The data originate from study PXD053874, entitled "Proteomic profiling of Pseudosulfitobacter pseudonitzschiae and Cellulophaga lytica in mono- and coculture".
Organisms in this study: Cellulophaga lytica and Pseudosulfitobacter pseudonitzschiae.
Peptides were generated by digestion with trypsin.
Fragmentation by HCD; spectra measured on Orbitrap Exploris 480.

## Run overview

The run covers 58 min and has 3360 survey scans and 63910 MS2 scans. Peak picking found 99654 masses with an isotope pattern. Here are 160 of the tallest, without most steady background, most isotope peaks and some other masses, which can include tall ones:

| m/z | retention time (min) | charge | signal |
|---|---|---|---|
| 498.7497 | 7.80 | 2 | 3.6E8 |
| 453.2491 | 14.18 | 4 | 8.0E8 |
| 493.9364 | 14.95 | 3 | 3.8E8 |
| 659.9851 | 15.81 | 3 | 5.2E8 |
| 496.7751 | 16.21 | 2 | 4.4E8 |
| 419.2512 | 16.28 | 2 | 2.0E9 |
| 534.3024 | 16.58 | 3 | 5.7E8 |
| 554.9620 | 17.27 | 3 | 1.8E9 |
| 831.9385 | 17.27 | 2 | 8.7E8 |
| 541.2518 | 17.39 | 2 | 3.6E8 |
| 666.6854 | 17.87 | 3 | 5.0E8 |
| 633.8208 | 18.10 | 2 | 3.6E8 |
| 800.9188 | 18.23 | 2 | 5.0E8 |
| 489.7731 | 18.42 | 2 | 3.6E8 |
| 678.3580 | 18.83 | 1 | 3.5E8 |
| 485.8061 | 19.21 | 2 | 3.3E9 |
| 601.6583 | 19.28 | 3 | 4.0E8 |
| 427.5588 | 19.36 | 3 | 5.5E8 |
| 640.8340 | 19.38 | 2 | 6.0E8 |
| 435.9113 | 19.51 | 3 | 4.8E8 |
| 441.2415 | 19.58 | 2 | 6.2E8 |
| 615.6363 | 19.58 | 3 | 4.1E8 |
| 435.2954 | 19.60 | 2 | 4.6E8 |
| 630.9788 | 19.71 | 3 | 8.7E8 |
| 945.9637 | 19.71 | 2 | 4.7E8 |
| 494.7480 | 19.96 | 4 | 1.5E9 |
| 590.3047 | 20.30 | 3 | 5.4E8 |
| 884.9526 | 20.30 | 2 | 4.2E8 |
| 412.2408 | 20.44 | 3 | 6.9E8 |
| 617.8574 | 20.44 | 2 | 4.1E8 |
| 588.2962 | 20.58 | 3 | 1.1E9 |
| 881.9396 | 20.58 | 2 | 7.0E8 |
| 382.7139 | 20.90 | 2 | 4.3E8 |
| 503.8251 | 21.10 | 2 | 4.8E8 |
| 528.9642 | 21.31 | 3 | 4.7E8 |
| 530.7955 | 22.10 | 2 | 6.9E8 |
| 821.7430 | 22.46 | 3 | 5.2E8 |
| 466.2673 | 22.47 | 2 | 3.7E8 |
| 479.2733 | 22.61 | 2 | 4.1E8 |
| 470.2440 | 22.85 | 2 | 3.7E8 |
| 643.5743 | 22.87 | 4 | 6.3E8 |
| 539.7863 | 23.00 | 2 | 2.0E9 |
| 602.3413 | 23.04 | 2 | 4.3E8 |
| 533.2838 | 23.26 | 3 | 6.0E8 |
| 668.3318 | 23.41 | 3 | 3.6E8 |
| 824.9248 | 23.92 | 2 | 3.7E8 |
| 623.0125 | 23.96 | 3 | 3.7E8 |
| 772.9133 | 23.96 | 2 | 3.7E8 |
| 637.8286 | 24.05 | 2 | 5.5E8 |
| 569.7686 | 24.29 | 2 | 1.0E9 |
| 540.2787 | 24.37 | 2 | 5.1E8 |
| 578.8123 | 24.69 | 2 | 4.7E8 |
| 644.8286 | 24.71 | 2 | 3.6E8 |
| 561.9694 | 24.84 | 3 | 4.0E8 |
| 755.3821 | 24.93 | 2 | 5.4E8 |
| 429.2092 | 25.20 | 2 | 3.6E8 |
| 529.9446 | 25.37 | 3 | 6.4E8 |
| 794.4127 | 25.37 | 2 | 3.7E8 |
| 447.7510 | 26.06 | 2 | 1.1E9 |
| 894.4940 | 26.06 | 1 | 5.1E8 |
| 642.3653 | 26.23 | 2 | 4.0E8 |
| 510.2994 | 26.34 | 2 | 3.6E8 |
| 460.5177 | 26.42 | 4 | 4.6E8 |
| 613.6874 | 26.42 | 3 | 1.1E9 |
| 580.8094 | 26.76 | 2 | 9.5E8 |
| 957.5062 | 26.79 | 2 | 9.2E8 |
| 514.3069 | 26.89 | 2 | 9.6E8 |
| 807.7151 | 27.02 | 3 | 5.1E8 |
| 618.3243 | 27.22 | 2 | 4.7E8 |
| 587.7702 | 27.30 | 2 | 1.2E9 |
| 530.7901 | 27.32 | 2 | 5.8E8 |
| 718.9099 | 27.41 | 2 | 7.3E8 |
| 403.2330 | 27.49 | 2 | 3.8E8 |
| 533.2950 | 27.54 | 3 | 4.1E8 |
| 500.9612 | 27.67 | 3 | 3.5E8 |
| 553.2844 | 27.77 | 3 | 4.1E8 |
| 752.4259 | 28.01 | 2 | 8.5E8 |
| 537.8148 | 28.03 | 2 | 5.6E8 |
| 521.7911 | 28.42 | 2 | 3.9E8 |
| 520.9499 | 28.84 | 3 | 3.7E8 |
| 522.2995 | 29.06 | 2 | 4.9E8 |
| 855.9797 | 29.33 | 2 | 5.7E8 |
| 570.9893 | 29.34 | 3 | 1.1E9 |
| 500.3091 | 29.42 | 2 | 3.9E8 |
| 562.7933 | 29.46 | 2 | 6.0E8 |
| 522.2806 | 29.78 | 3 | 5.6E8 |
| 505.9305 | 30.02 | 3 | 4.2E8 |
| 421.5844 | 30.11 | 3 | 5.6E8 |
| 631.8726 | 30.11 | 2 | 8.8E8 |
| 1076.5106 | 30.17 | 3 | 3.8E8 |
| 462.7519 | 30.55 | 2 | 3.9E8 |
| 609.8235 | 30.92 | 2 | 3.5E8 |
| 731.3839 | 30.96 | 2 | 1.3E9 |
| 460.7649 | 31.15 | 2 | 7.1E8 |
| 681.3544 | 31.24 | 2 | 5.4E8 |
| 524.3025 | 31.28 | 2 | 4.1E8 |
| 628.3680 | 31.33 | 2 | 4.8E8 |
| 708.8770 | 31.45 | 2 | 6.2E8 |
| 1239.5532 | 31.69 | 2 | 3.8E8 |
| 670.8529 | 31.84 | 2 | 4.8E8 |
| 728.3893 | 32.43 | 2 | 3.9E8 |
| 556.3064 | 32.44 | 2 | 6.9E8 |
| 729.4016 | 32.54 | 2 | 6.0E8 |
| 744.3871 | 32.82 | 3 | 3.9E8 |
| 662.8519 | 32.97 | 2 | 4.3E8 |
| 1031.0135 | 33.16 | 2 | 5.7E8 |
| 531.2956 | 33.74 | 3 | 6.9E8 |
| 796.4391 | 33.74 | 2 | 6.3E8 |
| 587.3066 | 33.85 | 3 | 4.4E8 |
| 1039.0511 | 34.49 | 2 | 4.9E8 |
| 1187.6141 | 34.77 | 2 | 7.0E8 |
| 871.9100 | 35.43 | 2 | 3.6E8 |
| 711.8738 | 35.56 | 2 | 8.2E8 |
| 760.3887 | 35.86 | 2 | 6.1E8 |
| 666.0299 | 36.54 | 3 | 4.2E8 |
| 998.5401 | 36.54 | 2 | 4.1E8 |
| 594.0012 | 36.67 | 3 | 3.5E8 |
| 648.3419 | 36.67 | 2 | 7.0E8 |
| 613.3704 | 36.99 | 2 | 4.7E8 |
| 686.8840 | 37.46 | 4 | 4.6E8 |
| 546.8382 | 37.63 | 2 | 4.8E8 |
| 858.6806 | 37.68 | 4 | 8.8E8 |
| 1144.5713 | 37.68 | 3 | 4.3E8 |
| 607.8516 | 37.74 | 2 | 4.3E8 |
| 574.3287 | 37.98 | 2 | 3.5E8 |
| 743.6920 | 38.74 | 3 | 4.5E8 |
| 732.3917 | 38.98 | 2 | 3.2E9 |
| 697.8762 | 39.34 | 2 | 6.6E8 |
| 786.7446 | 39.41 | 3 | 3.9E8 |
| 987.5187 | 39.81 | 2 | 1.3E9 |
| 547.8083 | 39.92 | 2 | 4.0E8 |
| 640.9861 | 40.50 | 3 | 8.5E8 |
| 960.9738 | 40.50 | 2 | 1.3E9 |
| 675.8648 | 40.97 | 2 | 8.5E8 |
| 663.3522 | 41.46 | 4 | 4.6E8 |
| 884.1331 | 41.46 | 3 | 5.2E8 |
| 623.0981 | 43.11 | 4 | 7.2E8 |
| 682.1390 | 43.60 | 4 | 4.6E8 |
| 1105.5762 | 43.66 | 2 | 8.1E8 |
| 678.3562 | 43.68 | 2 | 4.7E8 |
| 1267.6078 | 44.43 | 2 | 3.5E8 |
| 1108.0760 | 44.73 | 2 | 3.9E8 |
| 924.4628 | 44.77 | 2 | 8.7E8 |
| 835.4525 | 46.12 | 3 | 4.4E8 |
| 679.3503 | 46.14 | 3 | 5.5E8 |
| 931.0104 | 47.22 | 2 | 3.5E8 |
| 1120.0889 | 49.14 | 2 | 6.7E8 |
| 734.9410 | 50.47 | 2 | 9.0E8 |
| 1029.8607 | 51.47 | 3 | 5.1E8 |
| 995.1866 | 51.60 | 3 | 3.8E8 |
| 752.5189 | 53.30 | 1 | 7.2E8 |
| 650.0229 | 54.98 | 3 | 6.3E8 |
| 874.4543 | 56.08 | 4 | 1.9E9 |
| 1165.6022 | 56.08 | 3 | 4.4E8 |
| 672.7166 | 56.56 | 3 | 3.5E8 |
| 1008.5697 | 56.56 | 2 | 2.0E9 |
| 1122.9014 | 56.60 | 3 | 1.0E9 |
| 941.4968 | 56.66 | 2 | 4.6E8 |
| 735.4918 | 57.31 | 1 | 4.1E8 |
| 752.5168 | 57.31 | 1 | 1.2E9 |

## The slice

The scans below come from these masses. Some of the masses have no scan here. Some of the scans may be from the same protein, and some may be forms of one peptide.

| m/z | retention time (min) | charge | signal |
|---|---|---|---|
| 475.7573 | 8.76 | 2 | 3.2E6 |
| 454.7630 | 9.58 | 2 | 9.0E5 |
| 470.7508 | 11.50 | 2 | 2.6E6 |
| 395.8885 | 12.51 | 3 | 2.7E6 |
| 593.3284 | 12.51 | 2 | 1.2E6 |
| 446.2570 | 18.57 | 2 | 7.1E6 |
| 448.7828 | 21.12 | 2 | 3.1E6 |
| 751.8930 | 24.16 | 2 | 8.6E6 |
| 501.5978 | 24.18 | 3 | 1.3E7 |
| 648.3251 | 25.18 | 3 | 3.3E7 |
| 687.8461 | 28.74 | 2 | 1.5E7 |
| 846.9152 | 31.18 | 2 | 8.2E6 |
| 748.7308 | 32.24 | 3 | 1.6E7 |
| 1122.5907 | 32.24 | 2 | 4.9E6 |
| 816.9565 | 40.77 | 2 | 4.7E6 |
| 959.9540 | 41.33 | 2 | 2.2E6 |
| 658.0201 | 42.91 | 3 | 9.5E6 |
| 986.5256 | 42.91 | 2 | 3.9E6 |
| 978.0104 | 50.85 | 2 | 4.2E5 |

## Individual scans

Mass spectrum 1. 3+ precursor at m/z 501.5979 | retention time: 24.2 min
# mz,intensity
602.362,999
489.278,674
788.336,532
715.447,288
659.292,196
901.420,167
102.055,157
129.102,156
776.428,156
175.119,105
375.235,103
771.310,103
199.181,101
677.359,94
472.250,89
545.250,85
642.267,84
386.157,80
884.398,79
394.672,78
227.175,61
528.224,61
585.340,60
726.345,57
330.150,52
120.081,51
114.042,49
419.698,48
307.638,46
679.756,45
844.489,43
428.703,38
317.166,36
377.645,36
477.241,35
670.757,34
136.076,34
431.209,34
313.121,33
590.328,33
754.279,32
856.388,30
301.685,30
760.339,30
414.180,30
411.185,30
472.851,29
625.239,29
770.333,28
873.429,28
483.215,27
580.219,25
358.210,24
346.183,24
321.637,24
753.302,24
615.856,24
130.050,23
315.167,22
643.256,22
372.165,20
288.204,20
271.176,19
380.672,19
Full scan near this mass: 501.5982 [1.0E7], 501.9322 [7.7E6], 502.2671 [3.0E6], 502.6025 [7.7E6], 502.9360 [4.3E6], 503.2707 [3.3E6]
Top candidate: KGMNNNEIINSLR
Conf.: secure, 99%
Protein: Endolytic murein transglycosylase (mltG, F0REP8)
Ions assigned:
175.12	y1
288.20	y2
375.24	y3
489.28	y4
602.36	y5
301.69	y5²⁺
715.45	y6
844.49	y7
317.17	b3
431.21	b4
545.25	b5
659.29	b6
330.15	b6²⁺
788.34	b7
394.67	b7²⁺
901.42	b8
271.18	y2-NH3
358.21	y3-NH3
472.25	y4-NH3
585.34	y5-NH3
414.18	b4-NH3
528.22	b5-NH3
642.27	b6-NH3
321.64	b6-NH3²⁺
770.33	b7-H2O
771.31	b7-NH3
386.16	b7-NH3²⁺
884.40	b8-NH3
760.34	a7
873.43	a8
199.18	internal II-CO
227.18	internal II
315.17	internal INS
102.06	E immonium

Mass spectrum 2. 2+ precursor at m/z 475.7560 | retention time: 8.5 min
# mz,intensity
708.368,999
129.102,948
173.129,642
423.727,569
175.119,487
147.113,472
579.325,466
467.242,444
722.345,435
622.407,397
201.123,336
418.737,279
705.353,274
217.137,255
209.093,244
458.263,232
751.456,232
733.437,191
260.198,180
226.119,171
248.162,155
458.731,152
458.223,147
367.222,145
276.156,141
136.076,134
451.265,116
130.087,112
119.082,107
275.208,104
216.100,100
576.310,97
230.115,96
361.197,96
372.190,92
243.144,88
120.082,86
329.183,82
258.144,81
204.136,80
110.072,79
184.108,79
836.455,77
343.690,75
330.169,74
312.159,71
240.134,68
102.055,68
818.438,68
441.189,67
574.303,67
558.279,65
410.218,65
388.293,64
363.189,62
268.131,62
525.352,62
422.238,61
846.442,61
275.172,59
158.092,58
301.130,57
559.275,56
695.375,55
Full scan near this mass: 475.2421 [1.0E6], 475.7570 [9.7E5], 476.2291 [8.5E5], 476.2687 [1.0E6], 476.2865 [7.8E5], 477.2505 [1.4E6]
Top candidate: NKEQYIR
Conf.: secure, 99%
Protein: Endolytic murein transglycosylase (mltG, F0REP8)
Ions assigned:
175.12	y1
451.27	y3
579.33	y4
708.37	y5
836.46	y6
418.74	y6²⁺
243.14	b2
372.19	b3
158.09	y1-NH3
818.44	y6-H2O
410.22	y6-NH3²⁺
226.12	b2-NH3
467.24	prec-NH3²⁺
102.06	E immonium
136.08	Y immonium

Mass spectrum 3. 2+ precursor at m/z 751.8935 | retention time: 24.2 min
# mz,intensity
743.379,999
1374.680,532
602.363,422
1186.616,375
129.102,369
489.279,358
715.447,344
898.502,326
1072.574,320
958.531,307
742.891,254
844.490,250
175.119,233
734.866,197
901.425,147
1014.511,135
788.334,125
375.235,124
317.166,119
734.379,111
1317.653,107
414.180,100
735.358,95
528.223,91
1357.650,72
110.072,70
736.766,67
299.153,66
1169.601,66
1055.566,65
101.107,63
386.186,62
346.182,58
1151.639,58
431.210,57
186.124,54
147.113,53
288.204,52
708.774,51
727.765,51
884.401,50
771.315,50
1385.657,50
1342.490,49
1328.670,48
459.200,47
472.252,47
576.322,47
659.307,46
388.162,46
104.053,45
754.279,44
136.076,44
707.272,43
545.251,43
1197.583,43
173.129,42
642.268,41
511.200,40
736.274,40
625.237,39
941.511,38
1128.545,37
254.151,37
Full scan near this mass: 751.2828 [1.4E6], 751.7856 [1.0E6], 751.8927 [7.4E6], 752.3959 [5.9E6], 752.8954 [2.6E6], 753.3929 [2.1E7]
Same neutral mass as scan 1, at another charge and at about the same time. Recurring here: scan 1's b8, y1, y2, y3, y4, y5, y6 and y7.
Top candidate: KGMNNNEIINSLR
Conf.: secure, 99%
Protein: Endolytic murein transglycosylase (mltG, F0REP8)
Ions assigned:
175.12	y1
288.20	y2
375.24	y3
489.28	y4
602.36	y5
715.45	y6
844.49	y7
958.53	y8
1072.57	y9
1186.62	y10
1317.65	y11
1374.68	y12
186.12	b2
317.17	b3
431.21	b4
545.25	b5
788.33	b7
901.43	b8
1014.51	b9
1128.55	b10
1328.67	b12
472.25	y4-NH3
941.51	y8-NH3
1169.60	y10-NH3
1357.65	y12-NH3
299.15	b3-H2O
414.18	b4-NH3
528.22	b5-NH3
642.27	b6-NH3
771.32	b7-NH3
884.40	b8-NH3
1197.58	b11-H2O
101.11	a1
742.89	prec-H2O²⁺
743.38	prec-NH3²⁺
104.05	M immonium

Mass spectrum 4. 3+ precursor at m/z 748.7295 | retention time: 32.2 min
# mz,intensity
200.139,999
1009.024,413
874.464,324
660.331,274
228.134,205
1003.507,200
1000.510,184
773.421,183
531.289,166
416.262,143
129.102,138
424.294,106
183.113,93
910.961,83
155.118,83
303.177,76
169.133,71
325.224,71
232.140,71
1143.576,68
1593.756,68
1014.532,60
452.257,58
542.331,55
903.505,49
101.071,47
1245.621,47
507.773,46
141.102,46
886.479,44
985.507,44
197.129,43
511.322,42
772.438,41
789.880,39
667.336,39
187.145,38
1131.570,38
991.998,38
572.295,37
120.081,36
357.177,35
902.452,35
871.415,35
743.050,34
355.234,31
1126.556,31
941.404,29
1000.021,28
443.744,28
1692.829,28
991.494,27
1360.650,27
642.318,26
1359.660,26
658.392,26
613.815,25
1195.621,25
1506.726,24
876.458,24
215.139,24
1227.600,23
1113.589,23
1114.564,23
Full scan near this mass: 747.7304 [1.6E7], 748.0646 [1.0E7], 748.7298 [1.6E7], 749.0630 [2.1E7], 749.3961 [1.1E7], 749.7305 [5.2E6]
Top candidate: NIPVKVSFNNQETLEDLAGR
Conf.: secure, 99%
Protein: Endolytic murein transglycosylase (mltG, F0REP8)
Ions assigned:
232.14	y2
303.18	y3
416.26	y4
531.29	y5
660.33	y6
773.42	y7
874.46	y8
1003.51	y9
1131.57	y10
1245.62	y11
1359.66	y12
1506.73	y13
1593.76	y14
1692.83	y15
910.96	y16²⁺
1009.02	y18²⁺
228.13	b2
642.32	y6-H2O
985.51	y9-H2O
1227.60	y11-H2O
902.45	y16-NH3²⁺
1000.02	y18-H2O²⁺
1000.51	y18-NH3²⁺
200.14	a2
743.05	prec-NH3³⁺
169.13	internal PV-CO
187.15	internal TL-CO
197.13	internal PV
215.14	internal TL
325.22	internal PVK
357.18	internal DLAG
424.29	internal PVKV
511.32	internal PVKVS
658.39	internal PVKVSF
101.07	Q immonium
120.08	F immonium

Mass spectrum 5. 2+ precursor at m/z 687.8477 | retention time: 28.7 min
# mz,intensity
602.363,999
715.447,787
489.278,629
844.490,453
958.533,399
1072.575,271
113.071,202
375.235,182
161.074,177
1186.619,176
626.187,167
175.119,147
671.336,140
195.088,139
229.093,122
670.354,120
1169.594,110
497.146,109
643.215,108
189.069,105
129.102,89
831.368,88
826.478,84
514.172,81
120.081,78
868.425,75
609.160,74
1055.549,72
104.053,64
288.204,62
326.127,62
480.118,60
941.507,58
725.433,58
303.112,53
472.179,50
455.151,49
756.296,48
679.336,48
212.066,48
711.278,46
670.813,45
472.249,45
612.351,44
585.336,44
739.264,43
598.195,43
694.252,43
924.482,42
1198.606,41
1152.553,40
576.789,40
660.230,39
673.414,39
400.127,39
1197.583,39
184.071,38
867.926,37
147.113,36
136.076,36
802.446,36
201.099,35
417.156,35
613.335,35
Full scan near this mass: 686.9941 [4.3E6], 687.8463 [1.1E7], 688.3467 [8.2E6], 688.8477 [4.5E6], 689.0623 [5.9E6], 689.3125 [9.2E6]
Against scan 1, the neutral mass is about 128.09 Da lighter. Recurring here: scan 1's y1, y2, y3, y4, y5, y6 and y7. Moved by the same mass: that scan's b3 to 189.07 (b2 here), b4 to 303.11 (b3 here), b5 to 417.16 (b4 here).
Top candidate: GMNNNEIINSLR
Conf.: secure, 99%
Protein: Endolytic murein transglycosylase (mltG, F0REP8)
Ions assigned:
175.12	y1
288.20	y2
375.24	y3
489.28	y4
602.36	y5
715.45	y6
844.49	y7
958.53	y8
1072.58	y9
1186.62	y10
189.07	b2
303.11	b3
417.16	b4
472.25	y4-NH3
585.34	y5-NH3
826.48	y7-H2O
941.51	y8-NH3
1055.55	y9-NH3
1169.59	y10-NH3
400.13	b4-NH3
514.17	b5-NH3
643.22	b6-NH3
756.30	b7-NH3
161.07	a2
679.34	prec-NH3²⁺
201.10	internal NN-CO
229.09	internal NN
472.18	internal NNNE
104.05	M immonium

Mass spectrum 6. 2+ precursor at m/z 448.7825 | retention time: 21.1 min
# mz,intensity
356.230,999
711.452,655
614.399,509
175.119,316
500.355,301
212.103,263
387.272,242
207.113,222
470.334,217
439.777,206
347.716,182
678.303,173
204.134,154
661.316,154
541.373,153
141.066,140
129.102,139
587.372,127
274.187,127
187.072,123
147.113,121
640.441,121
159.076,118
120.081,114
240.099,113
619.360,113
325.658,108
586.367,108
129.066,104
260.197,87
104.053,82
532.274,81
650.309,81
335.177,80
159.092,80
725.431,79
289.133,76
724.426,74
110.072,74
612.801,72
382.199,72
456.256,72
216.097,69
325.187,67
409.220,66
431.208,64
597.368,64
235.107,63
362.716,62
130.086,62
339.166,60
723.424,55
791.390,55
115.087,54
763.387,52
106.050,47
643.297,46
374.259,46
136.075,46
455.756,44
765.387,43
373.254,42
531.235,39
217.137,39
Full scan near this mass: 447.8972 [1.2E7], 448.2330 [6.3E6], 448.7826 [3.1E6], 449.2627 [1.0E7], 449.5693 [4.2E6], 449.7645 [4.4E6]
Top candidate: QQVAPLLK
Conf.: secure, 99%
Protein: Endolytic murein transglycosylase (mltG, F0REP8)
Ions assigned:
147.11	y1
260.20	y2
470.33	y4
541.37	y5
640.44	y6
129.10	y1-H2O
130.09	y1-NH3
240.10	b2-NH3
339.17	b3-NH3
409.22	b4-H2O
619.36	b6-H2O
439.78	prec-H2O²⁺
Probably co-isolated: ADPNILVR/2 at m/z 449.26, with y1 175.12, b2 187.07, y2 274.19, y3 387.27, y4 500.36, y5 614.40, y6 711.45

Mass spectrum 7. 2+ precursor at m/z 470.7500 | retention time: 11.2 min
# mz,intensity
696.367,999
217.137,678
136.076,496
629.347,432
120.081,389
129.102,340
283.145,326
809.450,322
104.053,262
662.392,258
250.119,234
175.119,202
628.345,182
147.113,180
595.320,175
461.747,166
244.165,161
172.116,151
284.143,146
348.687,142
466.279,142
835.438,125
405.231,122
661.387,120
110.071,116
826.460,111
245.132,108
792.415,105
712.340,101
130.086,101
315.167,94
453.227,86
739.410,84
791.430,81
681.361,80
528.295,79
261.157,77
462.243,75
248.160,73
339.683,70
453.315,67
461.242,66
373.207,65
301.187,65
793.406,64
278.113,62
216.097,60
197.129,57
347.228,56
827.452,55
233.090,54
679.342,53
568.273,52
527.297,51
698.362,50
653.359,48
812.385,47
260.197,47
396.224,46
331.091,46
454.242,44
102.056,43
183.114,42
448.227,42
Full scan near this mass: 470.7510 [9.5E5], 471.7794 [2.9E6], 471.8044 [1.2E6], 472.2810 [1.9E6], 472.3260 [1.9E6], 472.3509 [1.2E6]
Top candidate: MLTEYKR
Conf.: secure, 99%
Protein: Endolytic murein transglycosylase (mltG, F0REP8)
Ions assigned:
175.12	y1
466.28	y3
595.32	y4
696.37	y5
348.69	y5²⁺
809.45	y6
405.23	y6²⁺
245.13	b2
679.34	y5-NH3
339.68	y5-H2O²⁺
396.22	y6-H2O²⁺
217.14	a2
461.75	prec-H2O²⁺
102.06	E immonium
104.05	M immonium
136.08	Y immonium

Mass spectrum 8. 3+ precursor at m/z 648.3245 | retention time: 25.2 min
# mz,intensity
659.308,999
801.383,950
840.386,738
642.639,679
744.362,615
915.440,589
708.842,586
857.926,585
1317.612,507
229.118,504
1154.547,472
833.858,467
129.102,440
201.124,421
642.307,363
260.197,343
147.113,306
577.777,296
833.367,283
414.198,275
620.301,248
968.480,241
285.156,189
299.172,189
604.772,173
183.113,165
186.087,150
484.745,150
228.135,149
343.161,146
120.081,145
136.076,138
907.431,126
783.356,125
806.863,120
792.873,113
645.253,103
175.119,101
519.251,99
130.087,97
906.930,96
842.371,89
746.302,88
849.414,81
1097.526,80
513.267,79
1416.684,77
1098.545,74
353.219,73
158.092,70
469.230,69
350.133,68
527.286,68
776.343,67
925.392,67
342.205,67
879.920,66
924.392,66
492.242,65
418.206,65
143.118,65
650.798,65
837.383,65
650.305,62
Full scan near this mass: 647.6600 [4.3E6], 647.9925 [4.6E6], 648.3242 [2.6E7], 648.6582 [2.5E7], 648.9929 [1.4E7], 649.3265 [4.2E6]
Top candidate: not identified

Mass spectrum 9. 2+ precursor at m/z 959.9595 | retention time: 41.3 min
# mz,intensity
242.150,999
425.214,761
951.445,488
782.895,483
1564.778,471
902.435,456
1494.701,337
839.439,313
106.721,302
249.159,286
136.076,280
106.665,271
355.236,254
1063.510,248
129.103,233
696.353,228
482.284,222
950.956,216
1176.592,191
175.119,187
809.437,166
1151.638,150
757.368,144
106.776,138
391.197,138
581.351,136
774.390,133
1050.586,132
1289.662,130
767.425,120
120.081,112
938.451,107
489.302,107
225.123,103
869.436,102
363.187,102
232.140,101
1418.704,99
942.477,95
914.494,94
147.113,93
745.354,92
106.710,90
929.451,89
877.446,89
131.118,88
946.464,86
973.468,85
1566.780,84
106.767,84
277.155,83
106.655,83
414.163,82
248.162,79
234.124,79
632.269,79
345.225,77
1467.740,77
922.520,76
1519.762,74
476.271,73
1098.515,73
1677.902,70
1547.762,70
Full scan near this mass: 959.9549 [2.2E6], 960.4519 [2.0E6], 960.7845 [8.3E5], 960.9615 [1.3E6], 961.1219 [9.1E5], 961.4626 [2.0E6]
Top candidate: unidentified
Some peaks fit a peptide that may have been co-isolated: IQLPSNDTGALLGYLSEK/2 at m/z 960.01, with y1 147.11, b2 242.15, b3 355.24, y3 363.19, y4 476.27, y6 696.35, y7 809.44, b8 869.44, y8 922.52, y10 1050.59, y11 1151.64, y14 1467.74, y15 1564.78

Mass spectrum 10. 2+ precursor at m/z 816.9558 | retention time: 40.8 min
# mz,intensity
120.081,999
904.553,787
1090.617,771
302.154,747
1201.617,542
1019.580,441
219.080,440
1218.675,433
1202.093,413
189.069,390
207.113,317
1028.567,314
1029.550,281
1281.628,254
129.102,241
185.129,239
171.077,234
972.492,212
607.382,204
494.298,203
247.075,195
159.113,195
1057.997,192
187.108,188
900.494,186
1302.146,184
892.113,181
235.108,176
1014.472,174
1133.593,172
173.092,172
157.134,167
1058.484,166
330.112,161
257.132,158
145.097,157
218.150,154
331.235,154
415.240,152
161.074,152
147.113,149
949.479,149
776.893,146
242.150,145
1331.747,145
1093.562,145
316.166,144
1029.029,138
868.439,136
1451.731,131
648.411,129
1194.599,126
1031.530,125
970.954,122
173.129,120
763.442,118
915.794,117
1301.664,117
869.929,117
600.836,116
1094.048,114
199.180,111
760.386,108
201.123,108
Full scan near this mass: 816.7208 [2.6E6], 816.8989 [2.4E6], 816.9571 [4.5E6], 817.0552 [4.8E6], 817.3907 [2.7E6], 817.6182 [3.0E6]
Top candidate: GMLLQADPTVIYALK
Conf.: probable, 95%
Protein: Endolytic murein transglycosylase (mltG, F0REP8)
Ions assigned:
147.11	y1
331.24	y3
494.30	y4
607.38	y5
904.55	y8
1019.58	y9
1090.62	y10
1218.68	y11
189.07	b2
302.15	b3
415.24	b4
129.10	y1-H2O
600.84	y11-H2O²⁺
161.07	a2
Probably co-isolated: VSFSSSDADTGLSYMHDLGFIAK/3 at m/z 816.72, with b2 187.11, y2 218.15, y6 648.41, y8 900.49, y9 1031.53, y10 1194.60, y11 1281.63, y13 1451.73

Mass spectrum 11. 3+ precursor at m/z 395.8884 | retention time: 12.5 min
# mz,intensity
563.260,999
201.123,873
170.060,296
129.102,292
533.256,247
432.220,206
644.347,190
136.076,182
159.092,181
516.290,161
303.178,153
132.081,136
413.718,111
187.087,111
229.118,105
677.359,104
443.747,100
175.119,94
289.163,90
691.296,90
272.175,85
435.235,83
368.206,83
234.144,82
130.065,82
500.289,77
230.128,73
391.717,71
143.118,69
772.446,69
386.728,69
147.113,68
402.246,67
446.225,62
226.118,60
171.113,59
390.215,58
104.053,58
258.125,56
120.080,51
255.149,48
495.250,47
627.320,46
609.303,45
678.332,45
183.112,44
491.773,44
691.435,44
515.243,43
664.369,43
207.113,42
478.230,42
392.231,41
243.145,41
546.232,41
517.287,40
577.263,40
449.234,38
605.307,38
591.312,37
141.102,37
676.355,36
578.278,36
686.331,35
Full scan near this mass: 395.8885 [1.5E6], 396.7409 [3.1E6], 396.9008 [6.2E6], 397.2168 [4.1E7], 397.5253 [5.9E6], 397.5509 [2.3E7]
Top candidate: WINKQNINR
Conf.: secure, 99%
Protein: Endolytic murein transglycosylase (mltG, F0REP8)
Ions assigned:
175.12	y1
289.16	y2
402.25	y3
516.29	y4
644.35	y5
772.45	y6
386.73	y6²⁺
443.75	y7²⁺
500.29	y8²⁺
627.32	y5-NH3
435.24	y7-NH3²⁺
491.77	y8-NH3²⁺
272.18	a2
390.22	prec-NH3³⁺
159.09	W immonium

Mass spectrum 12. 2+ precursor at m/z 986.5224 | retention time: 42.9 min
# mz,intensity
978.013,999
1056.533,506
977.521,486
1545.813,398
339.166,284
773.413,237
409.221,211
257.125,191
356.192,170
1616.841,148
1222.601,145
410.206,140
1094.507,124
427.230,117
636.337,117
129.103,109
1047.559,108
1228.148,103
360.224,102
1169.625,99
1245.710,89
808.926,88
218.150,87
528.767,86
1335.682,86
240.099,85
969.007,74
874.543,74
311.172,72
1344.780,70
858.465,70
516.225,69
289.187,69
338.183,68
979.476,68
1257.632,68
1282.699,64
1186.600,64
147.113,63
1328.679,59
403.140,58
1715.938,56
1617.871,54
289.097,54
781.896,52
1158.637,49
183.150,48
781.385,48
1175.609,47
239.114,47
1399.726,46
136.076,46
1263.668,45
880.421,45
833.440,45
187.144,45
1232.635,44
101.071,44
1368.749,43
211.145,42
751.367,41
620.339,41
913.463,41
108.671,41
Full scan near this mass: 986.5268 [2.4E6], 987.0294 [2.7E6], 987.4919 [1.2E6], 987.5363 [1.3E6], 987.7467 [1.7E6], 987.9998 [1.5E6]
Relative to scan 6, the neutral mass is about 1075.48 Da heavier. Shared peaks include that scan's y1. Moved by the same mass: scan 6's y2 to 1335.68 (y12 here), y4 to 1545.81 (y14 here), y5 to 1616.84 (y15 here), y6 to 1715.94 (y16 here).
Top candidate: QQVAPLLKDVEDFEAAAK
Conf.: secure, 99%
Protein: Endolytic murein transglycosylase (mltG, F0REP8)
Ions assigned:
147.11	y1
218.15	y2
289.19	y3
360.22	y4
636.34	y6
751.37	y7
979.48	y9
1094.51	y10
1222.60	y11
1335.68	y12
1545.81	y14
773.41	y14²⁺
1616.84	y15
808.93	y15²⁺
1715.94	y16
858.47	y16²⁺
257.13	b2
356.19	b3
427.23	b4
913.46	b17²⁺
129.10	y1-H2O
239.11	b2-H2O
240.10	b2-NH3
338.18	b3-H2O
339.17	b3-NH3
409.22	b4-H2O
410.21	b4-NH3
620.34	b6-NH3
101.07	a1
977.52	prec-H2O²⁺
978.01	prec-NH3²⁺
183.15	internal PL-CO
211.15	internal PL
Probably co-isolated: DVGHIALNAGVGAGAEEILIPEENLGLER/3 at m/z 986.19, with b11 1047.56, y9 1056.53, y10 1169.63, b14 1232.64, y11 1282.70

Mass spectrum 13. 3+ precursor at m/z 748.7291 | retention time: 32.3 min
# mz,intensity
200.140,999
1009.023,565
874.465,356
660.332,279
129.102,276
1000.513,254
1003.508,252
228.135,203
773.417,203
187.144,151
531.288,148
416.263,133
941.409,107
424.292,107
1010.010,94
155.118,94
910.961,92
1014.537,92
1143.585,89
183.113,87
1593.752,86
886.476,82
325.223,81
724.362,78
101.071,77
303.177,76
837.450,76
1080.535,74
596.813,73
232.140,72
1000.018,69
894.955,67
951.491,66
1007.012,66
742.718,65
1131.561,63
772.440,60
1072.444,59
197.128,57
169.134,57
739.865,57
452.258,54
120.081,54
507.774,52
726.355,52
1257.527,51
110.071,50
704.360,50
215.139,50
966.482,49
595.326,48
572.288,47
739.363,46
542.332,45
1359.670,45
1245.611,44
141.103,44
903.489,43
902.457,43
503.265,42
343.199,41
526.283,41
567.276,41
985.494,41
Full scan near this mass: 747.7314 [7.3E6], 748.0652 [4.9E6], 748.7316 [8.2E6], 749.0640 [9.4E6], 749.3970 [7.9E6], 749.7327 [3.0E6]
Same precursor as scan 4 and at about the same time. Recurring here: scan 4's y7, y8, y9, y10, y11, y14, y16²⁺ and y18²⁺.
Top candidate: NIPVKVSFNNQETLEDLAGR
Conf.: secure, 99%
Protein: Endolytic murein transglycosylase (mltG, F0REP8)
Ions assigned:
232.14	y2
303.18	y3
416.26	y4
531.29	y5
660.33	y6
773.42	y7
874.47	y8
1003.51	y9
1131.56	y10
1245.61	y11
1593.75	y14
910.96	y16²⁺
1009.02	y18²⁺
228.14	b2
1007.01	b18²⁺
985.49	y9-H2O
951.49	y17-H2O²⁺
1000.02	y18-H2O²⁺
1000.51	y18-NH3²⁺
200.14	a2
742.72	prec-H2O³⁺
169.13	internal PV-CO
187.14	internal TL-CO
197.13	internal PV
215.14	internal TL
325.22	internal PVK
424.29	internal PVKV
101.07	Q immonium
120.08	F immonium

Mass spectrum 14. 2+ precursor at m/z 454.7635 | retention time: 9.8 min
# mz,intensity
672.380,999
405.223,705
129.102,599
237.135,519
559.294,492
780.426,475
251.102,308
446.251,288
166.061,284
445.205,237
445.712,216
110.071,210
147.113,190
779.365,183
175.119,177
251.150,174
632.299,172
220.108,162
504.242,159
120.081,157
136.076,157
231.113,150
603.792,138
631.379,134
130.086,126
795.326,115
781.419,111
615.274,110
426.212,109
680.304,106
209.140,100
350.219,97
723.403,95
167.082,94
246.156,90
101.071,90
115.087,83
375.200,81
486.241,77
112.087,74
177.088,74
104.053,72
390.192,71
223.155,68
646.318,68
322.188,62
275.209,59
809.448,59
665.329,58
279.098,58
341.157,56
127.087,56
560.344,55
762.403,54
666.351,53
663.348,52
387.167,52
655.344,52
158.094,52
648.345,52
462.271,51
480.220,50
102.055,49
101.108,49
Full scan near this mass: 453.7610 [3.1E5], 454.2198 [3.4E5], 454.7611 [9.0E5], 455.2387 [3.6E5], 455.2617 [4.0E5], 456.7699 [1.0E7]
Top candidate: KGYISNVK
Conf.: secure, 99%
Protein: Endolytic murein transglycosylase (mltG, F0REP8)
Ions assigned:
147.11	y1
560.34	y5
723.40	y6
780.43	y7
462.27	b4
663.35	b6
129.10	y1-H2O
130.09	y1-NH3
646.32	b6-NH3
101.11	a1
446.25	prec-NH3²⁺
136.08	Y immonium
Probably co-isolated: QFQEEAR/2 at m/z 454.22, with y1 175.12, y2 246.16, y3 375.20, y4 504.24, y5 632.30, y6 779.37

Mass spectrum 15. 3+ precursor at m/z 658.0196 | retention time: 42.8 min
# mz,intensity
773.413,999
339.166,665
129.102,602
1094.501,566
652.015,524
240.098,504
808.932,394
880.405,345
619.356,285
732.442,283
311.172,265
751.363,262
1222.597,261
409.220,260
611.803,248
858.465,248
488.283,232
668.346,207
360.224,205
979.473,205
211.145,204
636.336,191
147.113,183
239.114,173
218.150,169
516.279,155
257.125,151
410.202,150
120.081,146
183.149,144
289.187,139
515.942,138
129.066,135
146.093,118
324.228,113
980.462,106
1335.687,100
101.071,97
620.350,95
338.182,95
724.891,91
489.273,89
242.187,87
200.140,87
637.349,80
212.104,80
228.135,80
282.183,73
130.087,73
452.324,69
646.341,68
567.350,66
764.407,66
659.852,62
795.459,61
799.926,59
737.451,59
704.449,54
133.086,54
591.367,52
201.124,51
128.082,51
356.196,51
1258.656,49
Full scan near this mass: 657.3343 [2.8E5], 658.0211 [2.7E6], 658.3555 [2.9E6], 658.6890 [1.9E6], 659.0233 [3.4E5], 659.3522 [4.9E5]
The same neutral mass as scan 12, at another charge and at about the same time. The peaks in common include scan 12's y7, y9, y10, y11, y12, y14²⁺, y15²⁺ and y16²⁺.
Top candidate: QQVAPLLKDVEDFEAAAK
Conf.: secure, 99%
Protein: Endolytic murein transglycosylase (mltG, F0REP8)
Ions assigned:
147.11	y1
218.15	y2
289.19	y3
360.22	y4
489.27	y5
636.34	y6
751.36	y7
880.41	y8
979.47	y9
1094.50	y10
1222.60	y11
611.80	y11²⁺
1335.69	y12
668.35	y12²⁺
724.89	y13²⁺
773.41	y14²⁺
808.93	y15²⁺
858.47	y16²⁺
257.13	b2
356.20	b3
129.10	y1-H2O
130.09	y1-NH3
200.14	y2-H2O
201.12	y2-NH3
764.41	y14-H2O²⁺
799.93	y15-H2O²⁺
239.11	b2-H2O
240.10	b2-NH3
338.18	b3-H2O
339.17	b3-NH3
409.22	b4-H2O
410.20	b4-NH3
619.36	b6-H2O
732.44	b7-H2O
488.28	b9-H2O²⁺
659.85	b12-H2O²⁺
101.07	a1
652.02	prec-H2O³⁺
183.15	internal PL-CO
211.15	internal PL
228.14	internal QV
242.19	internal LK
282.18	internal APL
324.23	internal PLL
452.32	internal PLLK
567.35	internal PLLKD
120.08	F immonium

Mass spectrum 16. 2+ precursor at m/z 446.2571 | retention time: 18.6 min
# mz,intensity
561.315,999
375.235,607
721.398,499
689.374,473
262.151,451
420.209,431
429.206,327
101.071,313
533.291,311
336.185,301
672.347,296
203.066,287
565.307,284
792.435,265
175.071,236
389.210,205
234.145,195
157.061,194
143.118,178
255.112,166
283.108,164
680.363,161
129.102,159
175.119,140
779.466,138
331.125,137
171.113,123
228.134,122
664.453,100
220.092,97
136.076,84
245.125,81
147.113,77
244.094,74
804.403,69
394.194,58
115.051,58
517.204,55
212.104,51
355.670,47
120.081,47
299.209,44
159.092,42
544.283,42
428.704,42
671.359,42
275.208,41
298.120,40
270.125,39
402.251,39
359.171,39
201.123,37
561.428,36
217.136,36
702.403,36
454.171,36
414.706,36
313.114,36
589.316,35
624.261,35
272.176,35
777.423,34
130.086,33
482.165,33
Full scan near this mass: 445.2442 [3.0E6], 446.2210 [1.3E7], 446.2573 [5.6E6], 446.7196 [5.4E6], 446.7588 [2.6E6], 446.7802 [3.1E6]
Top candidate: VAGVYLNR
Conf.: secure, 99%
Protein: Endolytic murein transglycosylase (mltG, F0REP8)
Ions assigned:
175.12	y1
565.31	y4
721.40	y6
792.44	y7
171.11	b2
228.13	b3
143.12	a2
136.08	Y immonium
Probably co-isolated: SDQWISR/2 at m/z 446.22, with b2 203.07, y2 262.15, b3 331.13, y3 375.24, b4 517.20, y4 561.32, y5 689.37, y6 804.40

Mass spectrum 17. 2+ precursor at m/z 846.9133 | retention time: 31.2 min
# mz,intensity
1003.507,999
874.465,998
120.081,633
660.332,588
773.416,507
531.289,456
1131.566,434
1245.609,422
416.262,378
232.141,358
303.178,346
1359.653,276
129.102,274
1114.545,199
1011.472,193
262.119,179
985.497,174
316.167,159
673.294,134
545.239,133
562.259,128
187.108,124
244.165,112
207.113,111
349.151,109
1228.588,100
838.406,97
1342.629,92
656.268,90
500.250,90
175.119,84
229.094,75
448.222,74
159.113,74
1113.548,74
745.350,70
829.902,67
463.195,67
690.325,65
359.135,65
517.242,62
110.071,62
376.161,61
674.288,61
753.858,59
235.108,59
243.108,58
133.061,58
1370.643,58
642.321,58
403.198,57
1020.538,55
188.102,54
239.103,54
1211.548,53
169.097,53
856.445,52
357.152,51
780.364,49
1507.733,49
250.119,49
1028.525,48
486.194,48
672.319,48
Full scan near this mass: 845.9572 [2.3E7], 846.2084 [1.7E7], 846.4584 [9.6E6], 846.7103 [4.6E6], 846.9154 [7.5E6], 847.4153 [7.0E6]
Relative to scan 13, this peptide measures about 551.35 Da lighter. The peaks in common include scan 13's y4, y5, y6, y7, y8, y9, y10 and y11.
Top candidate: VSFNNQETLEDLAGR
Conf.: secure, 99%
Protein: Endolytic murein transglycosylase (mltG, F0REP8)
Ions assigned:
175.12	y1
232.14	y2
303.18	y3
416.26	y4
531.29	y5
660.33	y6
773.42	y7
874.47	y8
1003.51	y9
1131.57	y10
1245.61	y11
1359.65	y12
753.86	y13²⁺
187.11	b2
448.22	b4
562.26	b5
690.33	b6
642.32	y6-H2O
856.45	y8-H2O
985.50	y9-H2O
1113.55	y10-H2O
1114.55	y10-NH3
1228.59	y11-NH3
1342.63	y12-NH3
745.35	y13-NH3²⁺
169.10	b2-H2O
316.17	b3-H2O
545.24	b5-NH3
673.29	b6-NH3
159.11	a2
838.41	prec-NH3²⁺
207.11	internal SF-CO
229.09	internal NN
235.11	internal SF
243.11	internal NQ
262.12	internal FN
349.15	internal SFN
357.15	internal NNQ
376.16	internal FNN
463.20	internal SFNN
486.19	internal NNQE
120.08	F immonium

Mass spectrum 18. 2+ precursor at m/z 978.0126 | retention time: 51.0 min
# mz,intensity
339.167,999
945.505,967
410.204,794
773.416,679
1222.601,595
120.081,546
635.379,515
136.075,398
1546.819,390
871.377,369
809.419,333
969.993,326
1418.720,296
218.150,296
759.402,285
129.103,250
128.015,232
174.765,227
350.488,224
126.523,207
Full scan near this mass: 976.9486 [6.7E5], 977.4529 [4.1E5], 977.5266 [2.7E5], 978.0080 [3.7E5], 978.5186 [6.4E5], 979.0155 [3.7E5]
Relative to scan 12, the neutral mass is about 17.02 Da lighter. Recurring here: scan 12's y2, y11 and y14²⁺. Shifted by that mass: scan 12's b3 to 339.17, b4 to 410.20.
Top candidate: [Gln->pyro-Glu]-QQVAPLLKDVEDFEAAAK
Conf.: uncertain, 60%
Protein: Endolytic murein transglycosylase (mltG, F0REP8), if the peptide is right
Ions assigned:
218.15	y2
1222.60	y11
773.42	y14²⁺
339.17	b3
410.20	b4
129.10	y1-H2O
120.08	F immonium

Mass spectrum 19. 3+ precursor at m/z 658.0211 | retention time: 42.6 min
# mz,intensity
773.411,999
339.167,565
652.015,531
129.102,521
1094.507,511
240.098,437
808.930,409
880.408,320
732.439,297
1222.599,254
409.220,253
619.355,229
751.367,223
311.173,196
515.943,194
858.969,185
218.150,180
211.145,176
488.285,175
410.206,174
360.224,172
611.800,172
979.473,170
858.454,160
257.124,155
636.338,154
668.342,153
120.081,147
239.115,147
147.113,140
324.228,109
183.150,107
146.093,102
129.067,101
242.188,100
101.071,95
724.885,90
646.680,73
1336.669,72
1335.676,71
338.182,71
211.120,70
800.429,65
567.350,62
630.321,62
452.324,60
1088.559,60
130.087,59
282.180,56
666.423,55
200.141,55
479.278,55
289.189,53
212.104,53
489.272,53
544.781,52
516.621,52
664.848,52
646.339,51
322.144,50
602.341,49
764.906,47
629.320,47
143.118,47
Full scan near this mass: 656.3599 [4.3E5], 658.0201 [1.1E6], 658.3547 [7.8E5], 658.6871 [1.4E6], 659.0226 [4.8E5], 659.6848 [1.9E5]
Same precursor as scan 15 and at about the same time. Shared peaks include scan 15's y11, y11²⁺, y12, y12²⁺, y13²⁺, y14²⁺, y15²⁺ and y16²⁺.
Top candidate: QQVAPLLKDVEDFEAAAK
Conf.: secure, 99%
Protein: Endolytic murein transglycosylase (mltG, F0REP8)
Ions assigned:
147.11	y1
218.15	y2
289.19	y3
360.22	y4
489.27	y5
636.34	y6
751.37	y7
880.41	y8
979.47	y9
1094.51	y10
1222.60	y11
611.80	y11²⁺
1335.68	y12
668.34	y12²⁺
724.89	y13²⁺
773.41	y14²⁺
808.93	y15²⁺
858.45	y16²⁺
257.12	b2
129.10	y1-H2O
130.09	y1-NH3
200.14	y2-H2O
764.91	y14-NH3²⁺
800.43	y15-NH3²⁺
239.12	b2-H2O
240.10	b2-NH3
338.18	b3-H2O
339.17	b3-NH3
409.22	b4-H2O
410.21	b4-NH3
619.36	b6-H2O
732.44	b7-H2O
488.29	b9-H2O²⁺
602.34	b11-H2O²⁺
101.07	a1
652.02	prec-H2O³⁺
183.15	internal PL-CO
211.15	internal PL
242.19	internal LK
282.18	internal APL
324.23	internal PLL
452.32	internal PLLK
567.35	internal PLLKD
666.42	internal PLLKDV
120.08	F immonium
1336.67	y12 13C

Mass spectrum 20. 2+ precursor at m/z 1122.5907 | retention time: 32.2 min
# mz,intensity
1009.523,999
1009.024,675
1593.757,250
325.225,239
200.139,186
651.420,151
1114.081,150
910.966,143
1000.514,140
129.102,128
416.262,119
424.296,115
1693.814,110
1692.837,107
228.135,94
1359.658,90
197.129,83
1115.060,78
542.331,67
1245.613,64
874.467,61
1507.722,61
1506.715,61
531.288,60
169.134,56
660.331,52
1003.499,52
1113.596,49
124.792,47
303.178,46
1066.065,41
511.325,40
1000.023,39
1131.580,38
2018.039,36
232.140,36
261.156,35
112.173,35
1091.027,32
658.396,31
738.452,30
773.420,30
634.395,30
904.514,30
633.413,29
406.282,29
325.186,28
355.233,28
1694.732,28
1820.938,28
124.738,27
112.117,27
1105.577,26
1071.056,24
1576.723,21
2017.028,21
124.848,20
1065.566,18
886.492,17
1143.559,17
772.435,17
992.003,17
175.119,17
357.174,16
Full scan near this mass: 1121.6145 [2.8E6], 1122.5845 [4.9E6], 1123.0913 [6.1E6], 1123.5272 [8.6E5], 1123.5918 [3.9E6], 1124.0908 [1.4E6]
The same neutral mass as scan 4, in a different charge state and at about the same time. Shared peaks include that scan's y10, y11, y12, y13, y14, y15, y16²⁺ and y18²⁺.
Top candidate: NIPVKVSFNNQETLEDLAGR
Conf.: secure, 99%
Protein: Endolytic murein transglycosylase (mltG, F0REP8)
Ions assigned:
175.12	y1
232.14	y2
303.18	y3
416.26	y4
531.29	y5
660.33	y6
773.42	y7
874.47	y8
1003.50	y9
1131.58	y10
1245.61	y11
1359.66	y12
1506.72	y13
1593.76	y14
1692.84	y15
1820.94	y16
910.97	y16²⁺
2017.03	y18
1009.02	y18²⁺
1065.57	y19²⁺
228.14	b2
325.19	b3
651.42	b6
738.45	b7
1113.60	b10
1576.72	y14-NH3
1000.02	y18-H2O²⁺
1000.51	y18-NH3²⁺
633.41	b6-H2O
634.40	b6-NH3
200.14	a2
1114.08	prec-NH3²⁺
169.13	internal PV-CO
197.13	internal PV
325.23	internal PVK
511.33	internal PVKVS
658.40	internal PVKVSF
1009.52	y18²⁺ 13C
1066.07	y19²⁺ 13C
1507.72	y13 13C
2018.04	y18 13C

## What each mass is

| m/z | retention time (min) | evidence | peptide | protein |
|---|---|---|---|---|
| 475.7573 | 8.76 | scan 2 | NKEQYIR | mltG |
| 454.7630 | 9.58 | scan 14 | KGYISNVK | mltG |
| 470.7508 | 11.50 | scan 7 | MLTEYKR | mltG |
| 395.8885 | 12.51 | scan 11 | WINKQNINR | mltG |
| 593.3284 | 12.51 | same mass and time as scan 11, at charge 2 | WINKQNINR | mltG |
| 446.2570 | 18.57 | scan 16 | VAGVYLNR | mltG |
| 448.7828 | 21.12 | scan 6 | QQVAPLLK | mltG |
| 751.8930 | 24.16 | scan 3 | KGMNNNEIINSLR | mltG |
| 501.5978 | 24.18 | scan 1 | KGMNNNEIINSLR | mltG |
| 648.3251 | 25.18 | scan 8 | unassigned | - |
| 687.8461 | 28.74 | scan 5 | GMNNNEIINSLR | mltG |
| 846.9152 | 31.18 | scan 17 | VSFNNQETLEDLAGR | mltG |
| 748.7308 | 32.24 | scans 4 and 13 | NIPVKVSFNNQETLEDLAGR | mltG |
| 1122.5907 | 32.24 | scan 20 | NIPVKVSFNNQETLEDLAGR | mltG |
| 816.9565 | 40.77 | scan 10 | GMLLQADPTVIYALK | mltG |
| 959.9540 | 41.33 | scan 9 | unassigned | - |
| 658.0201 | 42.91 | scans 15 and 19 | QQVAPLLKDVEDFEAAAK | mltG |
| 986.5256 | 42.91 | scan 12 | QQVAPLLKDVEDFEAAAK | mltG |
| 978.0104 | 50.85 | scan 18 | [Gln->pyro-Glu]-QQVAPLLKDVEDFEAAAK (uncertain) | mltG, if the peptide is right |

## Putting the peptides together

- Scans 1, 2, 3, 4, 5, 6, 7, 10, 11, 12, 13, 14, 15, 16, 17, 19 and 20: 12 peptides of Endolytic murein transglycosylase (mltG, F0REP8). These scans cover residues 56-73, 75-82, 90-102, 105-124, 180-186, 226-233, 237-251 and 332-347 of its 347 residues. Scan 18 may belong here too.